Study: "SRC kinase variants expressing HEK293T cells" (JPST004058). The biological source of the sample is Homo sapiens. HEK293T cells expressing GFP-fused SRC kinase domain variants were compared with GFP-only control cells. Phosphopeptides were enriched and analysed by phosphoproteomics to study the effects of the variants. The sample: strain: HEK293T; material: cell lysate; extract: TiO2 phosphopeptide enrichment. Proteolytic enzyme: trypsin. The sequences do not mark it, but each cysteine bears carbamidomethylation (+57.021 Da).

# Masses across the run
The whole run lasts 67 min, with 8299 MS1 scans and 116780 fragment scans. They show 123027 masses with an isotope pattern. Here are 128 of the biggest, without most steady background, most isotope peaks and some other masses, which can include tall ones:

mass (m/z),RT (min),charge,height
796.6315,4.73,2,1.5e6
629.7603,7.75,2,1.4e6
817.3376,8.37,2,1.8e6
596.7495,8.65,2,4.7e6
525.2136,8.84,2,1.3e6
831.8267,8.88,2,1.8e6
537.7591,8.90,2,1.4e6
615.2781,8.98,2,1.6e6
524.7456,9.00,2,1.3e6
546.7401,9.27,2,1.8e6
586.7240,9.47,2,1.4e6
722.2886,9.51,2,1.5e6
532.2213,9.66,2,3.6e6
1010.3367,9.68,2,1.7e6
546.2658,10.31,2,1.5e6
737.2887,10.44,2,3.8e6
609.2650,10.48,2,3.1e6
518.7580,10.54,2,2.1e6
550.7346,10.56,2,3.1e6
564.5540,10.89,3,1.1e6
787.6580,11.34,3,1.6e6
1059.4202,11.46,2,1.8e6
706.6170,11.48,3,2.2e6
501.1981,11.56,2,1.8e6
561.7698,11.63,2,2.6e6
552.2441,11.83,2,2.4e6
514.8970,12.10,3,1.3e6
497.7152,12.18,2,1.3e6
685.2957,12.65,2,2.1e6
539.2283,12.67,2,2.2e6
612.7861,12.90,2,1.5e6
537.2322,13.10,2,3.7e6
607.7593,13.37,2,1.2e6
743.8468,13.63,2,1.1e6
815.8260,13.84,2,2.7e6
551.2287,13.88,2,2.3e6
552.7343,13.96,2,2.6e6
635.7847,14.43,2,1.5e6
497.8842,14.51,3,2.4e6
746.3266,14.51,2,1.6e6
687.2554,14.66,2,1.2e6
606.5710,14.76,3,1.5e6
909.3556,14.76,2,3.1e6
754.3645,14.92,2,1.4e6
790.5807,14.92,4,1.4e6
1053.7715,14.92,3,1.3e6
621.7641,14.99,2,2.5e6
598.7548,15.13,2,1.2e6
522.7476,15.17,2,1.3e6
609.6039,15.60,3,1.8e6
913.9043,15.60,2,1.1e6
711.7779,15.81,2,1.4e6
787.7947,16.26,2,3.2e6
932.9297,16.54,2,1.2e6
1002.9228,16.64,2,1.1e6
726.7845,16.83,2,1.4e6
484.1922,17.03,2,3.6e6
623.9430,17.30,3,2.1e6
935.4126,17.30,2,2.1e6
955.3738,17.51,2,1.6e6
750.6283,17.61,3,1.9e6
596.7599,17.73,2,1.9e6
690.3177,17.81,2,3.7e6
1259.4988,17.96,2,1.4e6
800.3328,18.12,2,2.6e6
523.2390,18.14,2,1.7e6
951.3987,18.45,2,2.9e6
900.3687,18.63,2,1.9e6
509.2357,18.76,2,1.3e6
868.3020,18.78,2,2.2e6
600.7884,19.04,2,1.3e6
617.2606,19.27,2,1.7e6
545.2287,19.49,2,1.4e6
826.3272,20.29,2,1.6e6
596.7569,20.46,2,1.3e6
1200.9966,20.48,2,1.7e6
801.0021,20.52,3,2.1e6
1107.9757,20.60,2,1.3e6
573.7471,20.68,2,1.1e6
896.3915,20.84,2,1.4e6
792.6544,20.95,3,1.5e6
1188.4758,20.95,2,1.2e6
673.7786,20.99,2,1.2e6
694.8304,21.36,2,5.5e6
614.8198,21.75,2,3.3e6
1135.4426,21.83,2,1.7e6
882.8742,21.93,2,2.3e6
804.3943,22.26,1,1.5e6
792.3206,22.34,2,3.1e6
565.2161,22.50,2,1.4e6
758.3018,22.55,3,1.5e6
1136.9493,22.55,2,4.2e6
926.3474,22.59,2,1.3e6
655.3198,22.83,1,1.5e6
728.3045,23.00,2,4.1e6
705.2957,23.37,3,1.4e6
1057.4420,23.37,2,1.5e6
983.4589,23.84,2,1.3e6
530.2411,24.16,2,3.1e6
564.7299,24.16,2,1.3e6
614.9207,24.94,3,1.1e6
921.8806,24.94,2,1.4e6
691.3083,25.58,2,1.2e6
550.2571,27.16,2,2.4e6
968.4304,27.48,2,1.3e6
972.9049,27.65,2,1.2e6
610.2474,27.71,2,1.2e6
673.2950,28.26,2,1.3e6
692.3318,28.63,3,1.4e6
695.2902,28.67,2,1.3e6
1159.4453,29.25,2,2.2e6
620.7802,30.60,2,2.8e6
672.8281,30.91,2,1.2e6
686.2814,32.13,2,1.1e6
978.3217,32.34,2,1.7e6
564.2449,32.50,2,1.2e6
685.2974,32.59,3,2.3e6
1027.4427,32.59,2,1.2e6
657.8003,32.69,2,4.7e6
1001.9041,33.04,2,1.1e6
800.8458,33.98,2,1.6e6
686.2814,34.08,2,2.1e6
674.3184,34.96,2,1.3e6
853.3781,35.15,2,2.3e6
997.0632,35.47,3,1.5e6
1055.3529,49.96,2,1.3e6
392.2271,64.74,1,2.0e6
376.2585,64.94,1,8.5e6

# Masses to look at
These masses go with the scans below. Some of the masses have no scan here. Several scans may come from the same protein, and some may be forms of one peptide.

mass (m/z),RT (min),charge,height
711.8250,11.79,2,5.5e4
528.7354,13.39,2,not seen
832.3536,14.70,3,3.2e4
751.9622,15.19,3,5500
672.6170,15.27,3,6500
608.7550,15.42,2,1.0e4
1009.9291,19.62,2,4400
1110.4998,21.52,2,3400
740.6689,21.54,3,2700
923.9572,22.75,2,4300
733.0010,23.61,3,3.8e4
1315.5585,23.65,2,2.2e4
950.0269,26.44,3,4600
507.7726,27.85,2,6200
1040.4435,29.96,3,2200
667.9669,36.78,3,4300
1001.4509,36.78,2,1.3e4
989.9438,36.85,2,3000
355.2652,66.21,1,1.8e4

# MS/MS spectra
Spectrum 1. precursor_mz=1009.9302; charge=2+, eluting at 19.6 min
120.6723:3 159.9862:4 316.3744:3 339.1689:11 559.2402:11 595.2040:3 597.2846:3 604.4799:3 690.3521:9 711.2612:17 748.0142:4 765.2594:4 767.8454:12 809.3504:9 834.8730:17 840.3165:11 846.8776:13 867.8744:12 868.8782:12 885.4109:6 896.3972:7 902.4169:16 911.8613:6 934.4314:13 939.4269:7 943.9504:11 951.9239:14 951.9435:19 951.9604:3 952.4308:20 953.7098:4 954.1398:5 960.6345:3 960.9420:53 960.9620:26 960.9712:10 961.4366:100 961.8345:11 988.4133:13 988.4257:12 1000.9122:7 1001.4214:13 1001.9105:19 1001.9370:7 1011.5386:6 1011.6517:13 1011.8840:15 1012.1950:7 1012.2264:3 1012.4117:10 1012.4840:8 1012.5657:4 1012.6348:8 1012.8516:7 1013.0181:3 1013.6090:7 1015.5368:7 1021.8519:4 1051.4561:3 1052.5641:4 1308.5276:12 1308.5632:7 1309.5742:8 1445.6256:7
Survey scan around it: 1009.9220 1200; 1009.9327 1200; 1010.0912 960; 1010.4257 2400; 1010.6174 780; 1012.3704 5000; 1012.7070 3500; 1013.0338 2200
Matches:
1. LDSDQQHNLQEHSTTS[Phospho]V (likely, 65%)
2. LDSDQQHNLQEHS[Phospho]TTSV (long shot, 10%)
3. LDSDQQHNLQEHST[Phospho]TSV (long shot, 10%)
4. LDSDQQHNLQEHSTT[Phospho]SV (long shot, 5%)
Matched peaks under the best match:
711.26  y6
840.32  y7
846.88  y15-98^2
867.87  b15^2
960.94  parent-98^2
961.44  parent-98^2 M+1
1000.91  parent-18^2
1001.42  parent-18^2 M+1
1051.46  b9
1308.56  b11
1309.57  b11 M+1
1445.63  b12

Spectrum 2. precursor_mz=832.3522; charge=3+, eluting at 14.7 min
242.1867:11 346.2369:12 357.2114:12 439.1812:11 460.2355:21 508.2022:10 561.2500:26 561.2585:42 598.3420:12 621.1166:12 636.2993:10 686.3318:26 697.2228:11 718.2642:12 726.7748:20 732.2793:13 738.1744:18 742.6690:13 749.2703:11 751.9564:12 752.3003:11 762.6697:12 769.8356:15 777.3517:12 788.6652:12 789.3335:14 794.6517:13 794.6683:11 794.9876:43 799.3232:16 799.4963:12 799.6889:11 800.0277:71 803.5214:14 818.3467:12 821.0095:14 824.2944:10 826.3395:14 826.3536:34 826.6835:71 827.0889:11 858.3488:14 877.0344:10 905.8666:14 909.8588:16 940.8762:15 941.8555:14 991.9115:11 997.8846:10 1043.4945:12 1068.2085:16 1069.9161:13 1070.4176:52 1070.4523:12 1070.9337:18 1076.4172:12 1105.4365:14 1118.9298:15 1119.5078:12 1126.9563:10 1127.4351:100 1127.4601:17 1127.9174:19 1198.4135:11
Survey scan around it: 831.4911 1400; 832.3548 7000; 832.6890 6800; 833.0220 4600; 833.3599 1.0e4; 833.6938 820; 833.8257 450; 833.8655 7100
Matches:
1. IKN[Deamidated]GSNPETTT[Phospho]SGGCHSPEDTPK (likely, 70%)
Matched peaks:
242.19  b2
357.21  b3
460.24  y4
686.33  y6
718.26  y13-17^2
726.77  y13^2
751.96  y21^3
794.65  y22^3
799.69  parent-98^3
826.35  parent-18^3
826.68  parent-17^3
940.88  y17^2
997.88  y18^2
1043.49  b10
1069.92  y20^2
1070.45  y9
1118.93  y21-17^2
1127.44  y21^2
1127.46  y10

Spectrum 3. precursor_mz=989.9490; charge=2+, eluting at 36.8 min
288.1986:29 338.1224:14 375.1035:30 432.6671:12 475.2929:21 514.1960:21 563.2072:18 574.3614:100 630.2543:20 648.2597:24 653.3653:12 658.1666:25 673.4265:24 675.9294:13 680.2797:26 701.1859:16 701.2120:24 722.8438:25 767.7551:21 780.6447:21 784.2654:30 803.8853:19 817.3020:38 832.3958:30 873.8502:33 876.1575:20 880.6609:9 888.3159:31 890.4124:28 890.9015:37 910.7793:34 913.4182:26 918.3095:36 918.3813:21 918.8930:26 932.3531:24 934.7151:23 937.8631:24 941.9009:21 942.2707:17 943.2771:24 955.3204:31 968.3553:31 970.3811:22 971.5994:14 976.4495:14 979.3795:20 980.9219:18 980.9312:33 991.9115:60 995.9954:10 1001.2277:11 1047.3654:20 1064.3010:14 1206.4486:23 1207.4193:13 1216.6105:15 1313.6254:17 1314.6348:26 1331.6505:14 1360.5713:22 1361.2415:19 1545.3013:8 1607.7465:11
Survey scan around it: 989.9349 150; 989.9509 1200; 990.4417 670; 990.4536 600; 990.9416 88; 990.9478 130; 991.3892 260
Matches:
1. AEN[Deamidated]GFQDNY[Phospho]SVVVASGLK (long shot, 35%)
2. AENGFQDNYS[Phospho]VVVASGLK isolated at M+1 (long shot, 25%)
3. AENGFQ[Deamidated]DNY[Phospho]SVVVASGLK (long shot, 15%)
Matched peaks under the best match:
475.29  y5
574.36  y6
630.25  b6-18
648.26  b6
673.43  y7
803.89  y14^2
832.40  y15^2
980.93  parent-18^2
1207.42  b10
1216.61  y11
1313.63  y12-18
1314.63  y12-18 M+1
1331.65  y12

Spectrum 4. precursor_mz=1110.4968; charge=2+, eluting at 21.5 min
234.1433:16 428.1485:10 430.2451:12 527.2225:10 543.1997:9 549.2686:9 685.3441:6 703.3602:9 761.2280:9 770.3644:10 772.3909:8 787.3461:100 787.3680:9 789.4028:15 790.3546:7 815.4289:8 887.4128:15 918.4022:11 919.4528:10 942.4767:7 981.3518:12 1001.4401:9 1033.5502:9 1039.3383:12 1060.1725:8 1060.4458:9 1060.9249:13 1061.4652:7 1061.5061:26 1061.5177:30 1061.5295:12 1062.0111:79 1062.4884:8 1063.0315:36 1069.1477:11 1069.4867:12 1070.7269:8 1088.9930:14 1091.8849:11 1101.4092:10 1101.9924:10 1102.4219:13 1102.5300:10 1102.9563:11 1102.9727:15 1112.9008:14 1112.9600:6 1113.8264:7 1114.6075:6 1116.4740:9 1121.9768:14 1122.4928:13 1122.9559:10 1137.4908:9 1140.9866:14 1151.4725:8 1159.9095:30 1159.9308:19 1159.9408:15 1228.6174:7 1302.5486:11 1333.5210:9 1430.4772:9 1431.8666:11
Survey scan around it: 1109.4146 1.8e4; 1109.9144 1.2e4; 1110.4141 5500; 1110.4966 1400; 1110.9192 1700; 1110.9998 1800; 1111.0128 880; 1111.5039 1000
Matches:
1. VSVTTNTTDSVSDEEKVS[Phospho]GGK (very likely, 90%)
Matched peaks:
428.15  y4
527.22  y5
685.34  b7-18
703.36  b7
787.37  b8-17
815.43  y8-98
919.45  b9
1061.51  parent-98^2
1101.99  parent-17^2

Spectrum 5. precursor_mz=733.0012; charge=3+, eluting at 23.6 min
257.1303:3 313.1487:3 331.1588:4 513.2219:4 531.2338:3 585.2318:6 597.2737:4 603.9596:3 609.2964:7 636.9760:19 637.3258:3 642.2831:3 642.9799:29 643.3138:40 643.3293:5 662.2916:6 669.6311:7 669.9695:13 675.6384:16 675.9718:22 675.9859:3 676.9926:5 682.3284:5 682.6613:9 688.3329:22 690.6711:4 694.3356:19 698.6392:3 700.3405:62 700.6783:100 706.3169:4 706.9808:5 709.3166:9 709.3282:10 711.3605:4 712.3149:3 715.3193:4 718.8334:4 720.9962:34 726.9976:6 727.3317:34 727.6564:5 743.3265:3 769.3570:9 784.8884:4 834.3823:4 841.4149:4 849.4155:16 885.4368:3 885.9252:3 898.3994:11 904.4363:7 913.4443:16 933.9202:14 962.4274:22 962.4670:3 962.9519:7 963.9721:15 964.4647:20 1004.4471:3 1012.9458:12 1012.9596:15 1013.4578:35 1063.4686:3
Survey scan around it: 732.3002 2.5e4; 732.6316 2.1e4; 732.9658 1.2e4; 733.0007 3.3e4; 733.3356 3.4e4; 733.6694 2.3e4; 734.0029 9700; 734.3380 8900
Matches:
1. ATTGAEETLMHDQVKPS[Phospho]SSK (long shot, 35%)
2. ATTGAEETLMHDQVKPSSS[Phospho]K (long shot, 35%)
3. ATTGAEETLMHDQVKPSS[Phospho]SK (long shot, 30%)
Matched peaks under the best match:
313.15  b4-18
331.16  b4
513.22  b6-18
531.23  b6
585.23  y5
662.29  y11^2
675.64  y18^3
675.97  y18^3 M+1
700.34  parent-98^3
700.68  parent-98^3 M+1
709.32  y19^3
718.83  y12^2
727.00  parent-18^3
727.33  parent-17^3
743.33  b8-18
769.36  y13^2
784.89  y14-98^2
849.42  y15-98^2
898.40  y15^2
913.44  y17-98^2
933.92  y16^2
962.43  y17^2
963.97  y18-98^2
1004.45  y18-17^2
1012.96  y18^2
1013.46  y18^2 M+1
1063.47  y19^2

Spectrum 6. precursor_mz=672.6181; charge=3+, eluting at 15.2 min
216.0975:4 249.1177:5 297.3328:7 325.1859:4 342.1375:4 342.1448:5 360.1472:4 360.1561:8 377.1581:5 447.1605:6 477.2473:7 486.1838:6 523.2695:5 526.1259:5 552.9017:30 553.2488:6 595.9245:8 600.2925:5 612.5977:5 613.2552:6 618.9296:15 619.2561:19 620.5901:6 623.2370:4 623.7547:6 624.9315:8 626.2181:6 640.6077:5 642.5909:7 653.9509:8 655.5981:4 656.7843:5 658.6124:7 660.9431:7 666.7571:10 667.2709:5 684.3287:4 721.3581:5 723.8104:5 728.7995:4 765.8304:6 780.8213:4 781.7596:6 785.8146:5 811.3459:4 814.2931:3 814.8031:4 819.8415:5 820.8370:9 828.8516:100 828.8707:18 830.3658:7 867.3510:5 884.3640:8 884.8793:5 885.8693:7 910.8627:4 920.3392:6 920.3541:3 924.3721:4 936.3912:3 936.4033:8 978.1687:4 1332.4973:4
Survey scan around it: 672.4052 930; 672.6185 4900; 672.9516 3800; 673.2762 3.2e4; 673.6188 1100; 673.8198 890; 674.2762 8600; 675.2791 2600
Matches:
1. GSSQPNLSTSHSEQEY[Phospho]GK (very likely, 90%)
Matched peaks:
325.19  int(PNL)
342.14  b4-18
360.15  b4
447.16  y3
600.29  int(PNLSTS)
623.24  y10^2
656.78  b13^2
666.76  y11^2
684.33  b7
819.84  y14-18^2
828.85  y14^2
884.36  y15-17^2
920.34  y7
936.39  y16^2
1332.50  y11

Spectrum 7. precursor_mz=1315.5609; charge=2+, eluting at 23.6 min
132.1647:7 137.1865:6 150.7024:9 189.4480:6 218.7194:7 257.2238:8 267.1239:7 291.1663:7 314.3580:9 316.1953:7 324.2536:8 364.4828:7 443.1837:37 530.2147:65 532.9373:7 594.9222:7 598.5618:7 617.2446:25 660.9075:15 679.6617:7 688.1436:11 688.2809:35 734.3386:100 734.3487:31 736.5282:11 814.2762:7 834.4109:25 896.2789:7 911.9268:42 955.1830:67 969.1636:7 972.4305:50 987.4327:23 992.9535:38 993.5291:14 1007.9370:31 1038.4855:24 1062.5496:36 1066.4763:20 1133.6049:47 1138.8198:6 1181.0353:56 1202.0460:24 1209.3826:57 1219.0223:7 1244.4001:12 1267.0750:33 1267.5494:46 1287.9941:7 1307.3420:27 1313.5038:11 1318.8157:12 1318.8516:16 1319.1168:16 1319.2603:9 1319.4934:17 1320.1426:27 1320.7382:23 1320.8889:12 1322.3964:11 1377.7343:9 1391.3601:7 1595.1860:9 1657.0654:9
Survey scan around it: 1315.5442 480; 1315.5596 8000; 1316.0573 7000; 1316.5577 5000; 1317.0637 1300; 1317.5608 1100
Matches:
1. SPSEESAPTTSPESVS[Phospho]GSVPSSGSSGR (long shot, 25%)
2. SPSEESAPTTSPESVSGS[Phospho]VPSSGSSGR (long shot, 20%)
3. SPSEESAPTTSPES[Phospho]VSGSVPSSGSSGR (long shot, 5%)
4. SPSEESAPTTS[Phospho]PESVSGSVPSSGSSGR (long shot, 5%)
Matched peaks under the best match:
530.21  b5
617.24  b6
688.28  b7
734.34  y8
987.43  b10

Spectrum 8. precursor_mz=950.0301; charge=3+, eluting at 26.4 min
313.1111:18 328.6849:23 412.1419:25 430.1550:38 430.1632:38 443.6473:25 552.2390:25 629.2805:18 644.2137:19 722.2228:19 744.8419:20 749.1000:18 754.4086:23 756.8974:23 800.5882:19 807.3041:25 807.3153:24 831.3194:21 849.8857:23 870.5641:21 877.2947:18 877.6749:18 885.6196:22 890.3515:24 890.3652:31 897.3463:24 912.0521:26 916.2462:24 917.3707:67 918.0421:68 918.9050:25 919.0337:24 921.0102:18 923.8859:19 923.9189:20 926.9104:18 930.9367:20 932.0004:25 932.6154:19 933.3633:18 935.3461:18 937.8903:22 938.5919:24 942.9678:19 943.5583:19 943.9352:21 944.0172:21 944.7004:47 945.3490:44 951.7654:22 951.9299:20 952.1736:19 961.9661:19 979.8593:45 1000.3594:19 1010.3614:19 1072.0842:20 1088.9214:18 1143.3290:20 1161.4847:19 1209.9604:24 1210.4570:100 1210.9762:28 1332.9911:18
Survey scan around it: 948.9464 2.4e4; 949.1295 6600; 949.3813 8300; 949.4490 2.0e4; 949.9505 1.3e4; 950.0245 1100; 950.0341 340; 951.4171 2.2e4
Matches: no reliable match

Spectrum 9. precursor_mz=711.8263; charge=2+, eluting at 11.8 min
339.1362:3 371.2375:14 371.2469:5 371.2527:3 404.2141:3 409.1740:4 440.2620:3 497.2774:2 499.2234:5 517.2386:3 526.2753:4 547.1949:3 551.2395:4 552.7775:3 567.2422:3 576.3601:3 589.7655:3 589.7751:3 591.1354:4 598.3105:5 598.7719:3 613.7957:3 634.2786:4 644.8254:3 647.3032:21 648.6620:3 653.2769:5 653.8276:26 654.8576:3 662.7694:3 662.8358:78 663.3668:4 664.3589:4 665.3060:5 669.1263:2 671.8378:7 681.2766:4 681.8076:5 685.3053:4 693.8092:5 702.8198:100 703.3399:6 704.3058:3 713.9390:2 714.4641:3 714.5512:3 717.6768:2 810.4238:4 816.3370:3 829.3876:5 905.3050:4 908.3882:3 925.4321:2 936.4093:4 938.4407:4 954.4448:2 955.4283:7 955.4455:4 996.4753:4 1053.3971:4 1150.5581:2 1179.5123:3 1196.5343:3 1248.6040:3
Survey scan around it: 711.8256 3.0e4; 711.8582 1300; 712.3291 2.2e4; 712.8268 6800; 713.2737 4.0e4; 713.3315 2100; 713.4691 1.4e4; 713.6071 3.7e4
Matches:
1. EPEAASSRGS[Phospho]PVR (very likely, 95%)
Matched peaks:
371.24  y3
409.17  b4-18
440.26  y4-98
497.28  y5-98
567.24  b6-18
589.77  y11-18^2
598.31  y12-98^2
598.77  y11^2
647.30  y12^2
662.84  parent-98^2
702.82  parent-18^2
908.39  y8-17
925.43  y8
954.44  b10-98
996.48  y9
1150.56  b12-98
1179.51  y11-17
1196.53  y11

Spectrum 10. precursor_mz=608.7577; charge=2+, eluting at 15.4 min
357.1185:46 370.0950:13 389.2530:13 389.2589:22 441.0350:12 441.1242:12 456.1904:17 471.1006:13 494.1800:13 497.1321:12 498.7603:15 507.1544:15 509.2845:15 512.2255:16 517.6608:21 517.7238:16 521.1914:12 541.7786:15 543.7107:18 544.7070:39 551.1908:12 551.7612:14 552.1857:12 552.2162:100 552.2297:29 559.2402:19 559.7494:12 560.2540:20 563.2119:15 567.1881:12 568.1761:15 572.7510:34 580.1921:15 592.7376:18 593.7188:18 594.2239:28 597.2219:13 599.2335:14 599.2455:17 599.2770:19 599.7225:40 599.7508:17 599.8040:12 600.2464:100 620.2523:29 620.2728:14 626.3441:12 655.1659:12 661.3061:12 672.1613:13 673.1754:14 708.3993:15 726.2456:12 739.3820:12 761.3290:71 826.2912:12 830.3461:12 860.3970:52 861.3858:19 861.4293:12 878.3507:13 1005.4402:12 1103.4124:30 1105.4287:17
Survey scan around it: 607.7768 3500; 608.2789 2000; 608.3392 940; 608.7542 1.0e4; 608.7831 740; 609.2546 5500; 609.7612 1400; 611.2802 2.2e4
Matches:
1. IY[Phospho]VY[Phospho]ENKK (near certain, 98%)
Matched peaks:
357.12  b2
389.25  y3
456.19  b3
543.71  y7-17^2
552.22  y7^2
599.75  parent-18^2
600.25  parent-17^2
761.33  y5
860.40  y6
1103.41  y7

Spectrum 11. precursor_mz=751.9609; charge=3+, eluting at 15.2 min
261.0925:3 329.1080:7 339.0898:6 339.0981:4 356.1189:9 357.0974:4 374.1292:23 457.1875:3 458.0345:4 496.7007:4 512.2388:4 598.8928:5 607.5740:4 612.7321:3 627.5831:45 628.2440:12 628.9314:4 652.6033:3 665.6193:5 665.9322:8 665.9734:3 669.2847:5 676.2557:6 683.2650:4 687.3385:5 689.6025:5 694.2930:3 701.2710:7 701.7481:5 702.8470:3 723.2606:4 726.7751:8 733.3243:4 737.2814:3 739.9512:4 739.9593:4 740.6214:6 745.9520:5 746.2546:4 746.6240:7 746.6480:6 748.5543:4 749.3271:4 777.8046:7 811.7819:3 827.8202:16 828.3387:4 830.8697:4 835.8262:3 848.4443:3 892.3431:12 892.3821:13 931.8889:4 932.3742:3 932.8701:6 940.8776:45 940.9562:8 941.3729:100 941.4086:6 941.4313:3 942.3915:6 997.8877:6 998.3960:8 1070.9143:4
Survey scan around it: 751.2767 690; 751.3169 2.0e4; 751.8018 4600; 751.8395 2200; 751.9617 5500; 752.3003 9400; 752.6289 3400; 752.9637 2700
Matches:
1. N[Deamidated]GSNPETTTS[Phospho]GGCHSPEDTPK (likely, 70%)
2. NGSN[Deamidated]PETTTS[Phospho]GGCHSPEDTPK (long shot, 5%)
Matched peaks under the best match:
356.12  b4-18
374.13  b4
676.26  y12^2
683.27  b7-18
701.27  b7
726.78  y13^2
745.95  parent-18^3
827.82  y15^2
892.34  y16^2
940.88  y17^2
997.89  y18^2
998.40  y18^2 M+1

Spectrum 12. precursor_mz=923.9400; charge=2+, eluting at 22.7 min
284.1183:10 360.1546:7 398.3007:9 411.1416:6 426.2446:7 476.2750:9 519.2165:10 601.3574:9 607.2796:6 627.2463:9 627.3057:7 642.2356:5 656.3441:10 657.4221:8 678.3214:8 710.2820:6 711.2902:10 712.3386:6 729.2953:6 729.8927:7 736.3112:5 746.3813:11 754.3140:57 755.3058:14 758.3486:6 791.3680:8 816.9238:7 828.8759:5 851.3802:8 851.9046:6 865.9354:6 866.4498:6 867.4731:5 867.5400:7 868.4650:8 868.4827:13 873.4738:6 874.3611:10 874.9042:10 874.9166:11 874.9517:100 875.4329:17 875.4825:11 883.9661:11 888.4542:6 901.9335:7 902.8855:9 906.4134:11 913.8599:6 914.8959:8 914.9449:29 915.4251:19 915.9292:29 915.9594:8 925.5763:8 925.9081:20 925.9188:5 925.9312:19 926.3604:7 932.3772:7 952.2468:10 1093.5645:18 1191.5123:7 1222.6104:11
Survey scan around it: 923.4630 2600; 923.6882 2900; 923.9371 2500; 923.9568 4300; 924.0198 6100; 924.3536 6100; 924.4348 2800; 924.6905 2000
Matches:
1. RSS[Phospho]ITEPEGPGGPNIQK (toss-up, 50%)
2. RS[Phospho]SITEPEGPGGPNIQK (toss-up, 45%)
Matched peaks under the best match:
411.14  b3
426.24  b4-98
519.22  b9^2
656.34  b6-98
736.31  b6-18
754.31  b6
851.38  b7
867.47  y9
874.95  parent-98^2
914.94  parent-18^2
915.43  parent-17^2
915.93  parent-17^2 M+1
1093.56  y11
1191.51  b11
1222.61  y12

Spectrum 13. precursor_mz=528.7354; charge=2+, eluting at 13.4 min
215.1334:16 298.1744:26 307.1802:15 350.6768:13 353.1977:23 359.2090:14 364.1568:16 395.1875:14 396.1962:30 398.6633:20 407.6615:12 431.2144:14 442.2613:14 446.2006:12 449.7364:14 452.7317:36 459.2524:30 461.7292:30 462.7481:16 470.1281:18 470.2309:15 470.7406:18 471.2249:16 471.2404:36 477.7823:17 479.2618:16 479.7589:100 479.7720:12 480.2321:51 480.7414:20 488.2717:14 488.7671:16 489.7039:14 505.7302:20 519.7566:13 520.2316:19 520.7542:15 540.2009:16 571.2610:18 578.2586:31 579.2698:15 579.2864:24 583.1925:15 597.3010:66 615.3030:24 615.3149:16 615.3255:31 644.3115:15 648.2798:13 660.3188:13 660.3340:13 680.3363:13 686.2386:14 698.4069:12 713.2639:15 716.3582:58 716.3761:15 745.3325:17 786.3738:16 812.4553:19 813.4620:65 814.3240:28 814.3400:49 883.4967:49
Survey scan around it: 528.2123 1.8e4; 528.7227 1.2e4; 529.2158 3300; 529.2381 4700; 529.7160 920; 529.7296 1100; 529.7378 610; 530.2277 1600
Matches:
1. ELTS[Phospho]SGGPTK (toss-up, 40%)
2. ELTSS[Phospho]GGPTK (toss-up, 40%)
3. ELT[Phospho]SSGGPTK (long shot, 10%)
Matched peaks under the best match:
398.66  y8-18^2
459.25  y5
615.31  y7-98
716.36  y8-98
814.34  y8

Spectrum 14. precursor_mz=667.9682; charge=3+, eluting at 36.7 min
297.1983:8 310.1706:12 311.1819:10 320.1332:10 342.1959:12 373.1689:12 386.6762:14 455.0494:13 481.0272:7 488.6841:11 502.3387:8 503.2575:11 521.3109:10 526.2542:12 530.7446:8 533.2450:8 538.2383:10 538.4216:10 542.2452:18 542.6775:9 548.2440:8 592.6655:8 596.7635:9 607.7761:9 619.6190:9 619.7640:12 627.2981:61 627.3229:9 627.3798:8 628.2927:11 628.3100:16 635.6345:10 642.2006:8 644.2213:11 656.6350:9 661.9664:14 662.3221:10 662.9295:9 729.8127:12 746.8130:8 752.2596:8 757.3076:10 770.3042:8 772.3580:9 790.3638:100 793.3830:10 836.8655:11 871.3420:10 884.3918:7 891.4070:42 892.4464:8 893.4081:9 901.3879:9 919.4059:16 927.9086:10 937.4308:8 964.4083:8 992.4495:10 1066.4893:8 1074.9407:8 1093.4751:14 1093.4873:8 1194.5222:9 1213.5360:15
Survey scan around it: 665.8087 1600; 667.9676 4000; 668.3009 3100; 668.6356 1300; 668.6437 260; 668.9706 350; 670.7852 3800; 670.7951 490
Matches:
1. EVIKPY[Phospho]DWTYTTDYK (near certain, 99%)
Matched peaks:
310.17  y2
342.20  b3
386.68  y6-18^2
526.25  y4
530.74  y8-17^2
596.76  y9^2
627.30  y5
661.97  parent-18^3
729.81  b11-18^2
772.36  y6-18
790.36  y6
891.41  y7
919.41  b14-18^2
927.91  y14-18^2
1093.48  b8-18
1194.52  b9-18

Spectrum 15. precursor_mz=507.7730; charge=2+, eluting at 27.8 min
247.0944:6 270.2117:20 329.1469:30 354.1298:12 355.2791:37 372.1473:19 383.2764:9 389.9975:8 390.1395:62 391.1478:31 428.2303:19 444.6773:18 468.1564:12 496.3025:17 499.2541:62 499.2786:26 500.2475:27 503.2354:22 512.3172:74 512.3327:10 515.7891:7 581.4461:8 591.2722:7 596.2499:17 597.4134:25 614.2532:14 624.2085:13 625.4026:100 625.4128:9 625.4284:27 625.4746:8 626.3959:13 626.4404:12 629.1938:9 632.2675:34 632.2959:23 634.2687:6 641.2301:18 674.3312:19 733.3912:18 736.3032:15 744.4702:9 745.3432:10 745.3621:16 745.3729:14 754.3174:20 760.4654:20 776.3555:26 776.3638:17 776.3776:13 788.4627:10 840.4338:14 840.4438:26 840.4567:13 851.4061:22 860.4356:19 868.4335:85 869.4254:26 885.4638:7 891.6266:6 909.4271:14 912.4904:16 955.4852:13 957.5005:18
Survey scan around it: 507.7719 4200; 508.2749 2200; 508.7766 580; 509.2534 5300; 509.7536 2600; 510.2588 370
Matches:
1. RLIELY[Phospho]K (likely, 65%)
2. LRLELY[Phospho]K (long shot, 5%)
Matched peaks under the best match:
355.28  a3
383.28  b3
390.14  y2
499.25  parent-17^2
503.24  y3
512.32  b4
614.25  y4-18
625.40  b5
632.27  y4
745.36  y5
840.43  y6-18
851.41  b6-17
868.43  b6

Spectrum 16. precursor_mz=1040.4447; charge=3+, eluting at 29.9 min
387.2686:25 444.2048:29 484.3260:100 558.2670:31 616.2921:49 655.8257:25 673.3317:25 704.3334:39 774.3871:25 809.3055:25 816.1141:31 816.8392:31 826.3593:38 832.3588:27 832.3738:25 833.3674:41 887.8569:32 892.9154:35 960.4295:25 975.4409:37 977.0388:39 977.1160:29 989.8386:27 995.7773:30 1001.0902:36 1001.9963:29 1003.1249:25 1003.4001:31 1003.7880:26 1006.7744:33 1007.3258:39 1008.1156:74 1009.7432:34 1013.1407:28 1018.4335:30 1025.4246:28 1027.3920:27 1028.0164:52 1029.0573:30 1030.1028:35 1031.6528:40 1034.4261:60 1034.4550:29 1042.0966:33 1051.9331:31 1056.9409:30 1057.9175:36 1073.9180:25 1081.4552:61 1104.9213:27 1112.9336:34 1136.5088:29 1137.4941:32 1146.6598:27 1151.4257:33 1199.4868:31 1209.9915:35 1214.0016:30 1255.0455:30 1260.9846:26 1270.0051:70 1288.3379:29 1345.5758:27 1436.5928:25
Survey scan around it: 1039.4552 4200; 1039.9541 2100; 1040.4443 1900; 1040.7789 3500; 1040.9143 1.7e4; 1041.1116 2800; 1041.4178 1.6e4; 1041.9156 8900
Matches:
1. TQGESISEQGSTDNESCTNSELNS[Phospho]PLVR (toss-up, 40%)
2. TQGESISEQGSTDNESCTNS[Phospho]ELNSPLVR (long shot, 10%)
Matched peaks under the best match:
387.27  y3
484.33  y4
616.29  b6
832.37  b8
960.43  b9
1034.43  parent-18^3
1051.93  y18^2
1436.59  y26-18^2

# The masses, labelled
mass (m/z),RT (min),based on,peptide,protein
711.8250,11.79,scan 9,EPEAASSRGS[Phospho]PVR,USP39
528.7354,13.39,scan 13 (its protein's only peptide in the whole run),ELTS[Phospho]SGGPTK (site uncertain),SEH1L (rests on one peptide)
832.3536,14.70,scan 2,IKN[Deamidated]GSNPETTT[Phospho]SGGCHSPEDTPK (uncertain),"GOLGA2, if the peptide is right"
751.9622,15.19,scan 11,N[Deamidated]GSNPETTTS[Phospho]GGCHSPEDTPK (uncertain),"GOLGA2, if the peptide is right"
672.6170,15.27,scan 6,GSSQPNLSTSHSEQEY[Phospho]GK,EPN2 (or a close relative)
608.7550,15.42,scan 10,IY[Phospho]VY[Phospho]ENKK,ANKLE2
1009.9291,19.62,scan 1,LDSDQQHNLQEHSTTS[Phospho]V (site uncertain),RSBN1
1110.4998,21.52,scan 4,VSVTTNTTDSVSDEEKVS[Phospho]GGK,BIRC6
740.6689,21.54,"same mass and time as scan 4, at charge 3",VSVTTNTTDSVSDEEKVS[Phospho]GGK,BIRC6
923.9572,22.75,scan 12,RSS[Phospho]ITEPEGPGGPNIQK (site uncertain),PPP1R13B
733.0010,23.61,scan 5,ATTGAEETLMHDQVKPS[Phospho]SSK (site uncertain),BIRC6
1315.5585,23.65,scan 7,SPSEESAPTTSPESVS[Phospho]GSVPSSGSSGR (only a guess),"RAD23A, if the peptide is right"
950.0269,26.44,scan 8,unknown,-
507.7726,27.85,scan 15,RLIELY[Phospho]K (uncertain),"TALDO1, if the peptide is right"
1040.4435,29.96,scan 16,TQGESISEQGSTDNESCTNSELNS[Phospho]PLVR (only a guess),"BIRC6, if the peptide is right"
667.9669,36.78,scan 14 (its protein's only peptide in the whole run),EVIKPY[Phospho]DWTYTTDYK,TIPRL (rests on one peptide)
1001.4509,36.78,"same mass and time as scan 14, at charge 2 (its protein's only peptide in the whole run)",EVIKPY[Phospho]DWTYTTDYK,TIPRL (rests on one peptide)
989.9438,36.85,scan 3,AEN[Deamidated]GFQDNY[Phospho]SVVVASGLK (only a guess),"BIRC6, if the peptide is right"
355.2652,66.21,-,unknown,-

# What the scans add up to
- Scans 4 and 5: 2 peptides of Dual E2 ubiquitin-conjugating enzyme/E3 ubiquitin-protein ligase BIRC6 (BIRC6, Q9NR09). These scans cover residues 2944-2964 and 4830-4849 of its 4857 residues. Scans 3 and 16 may belong here too.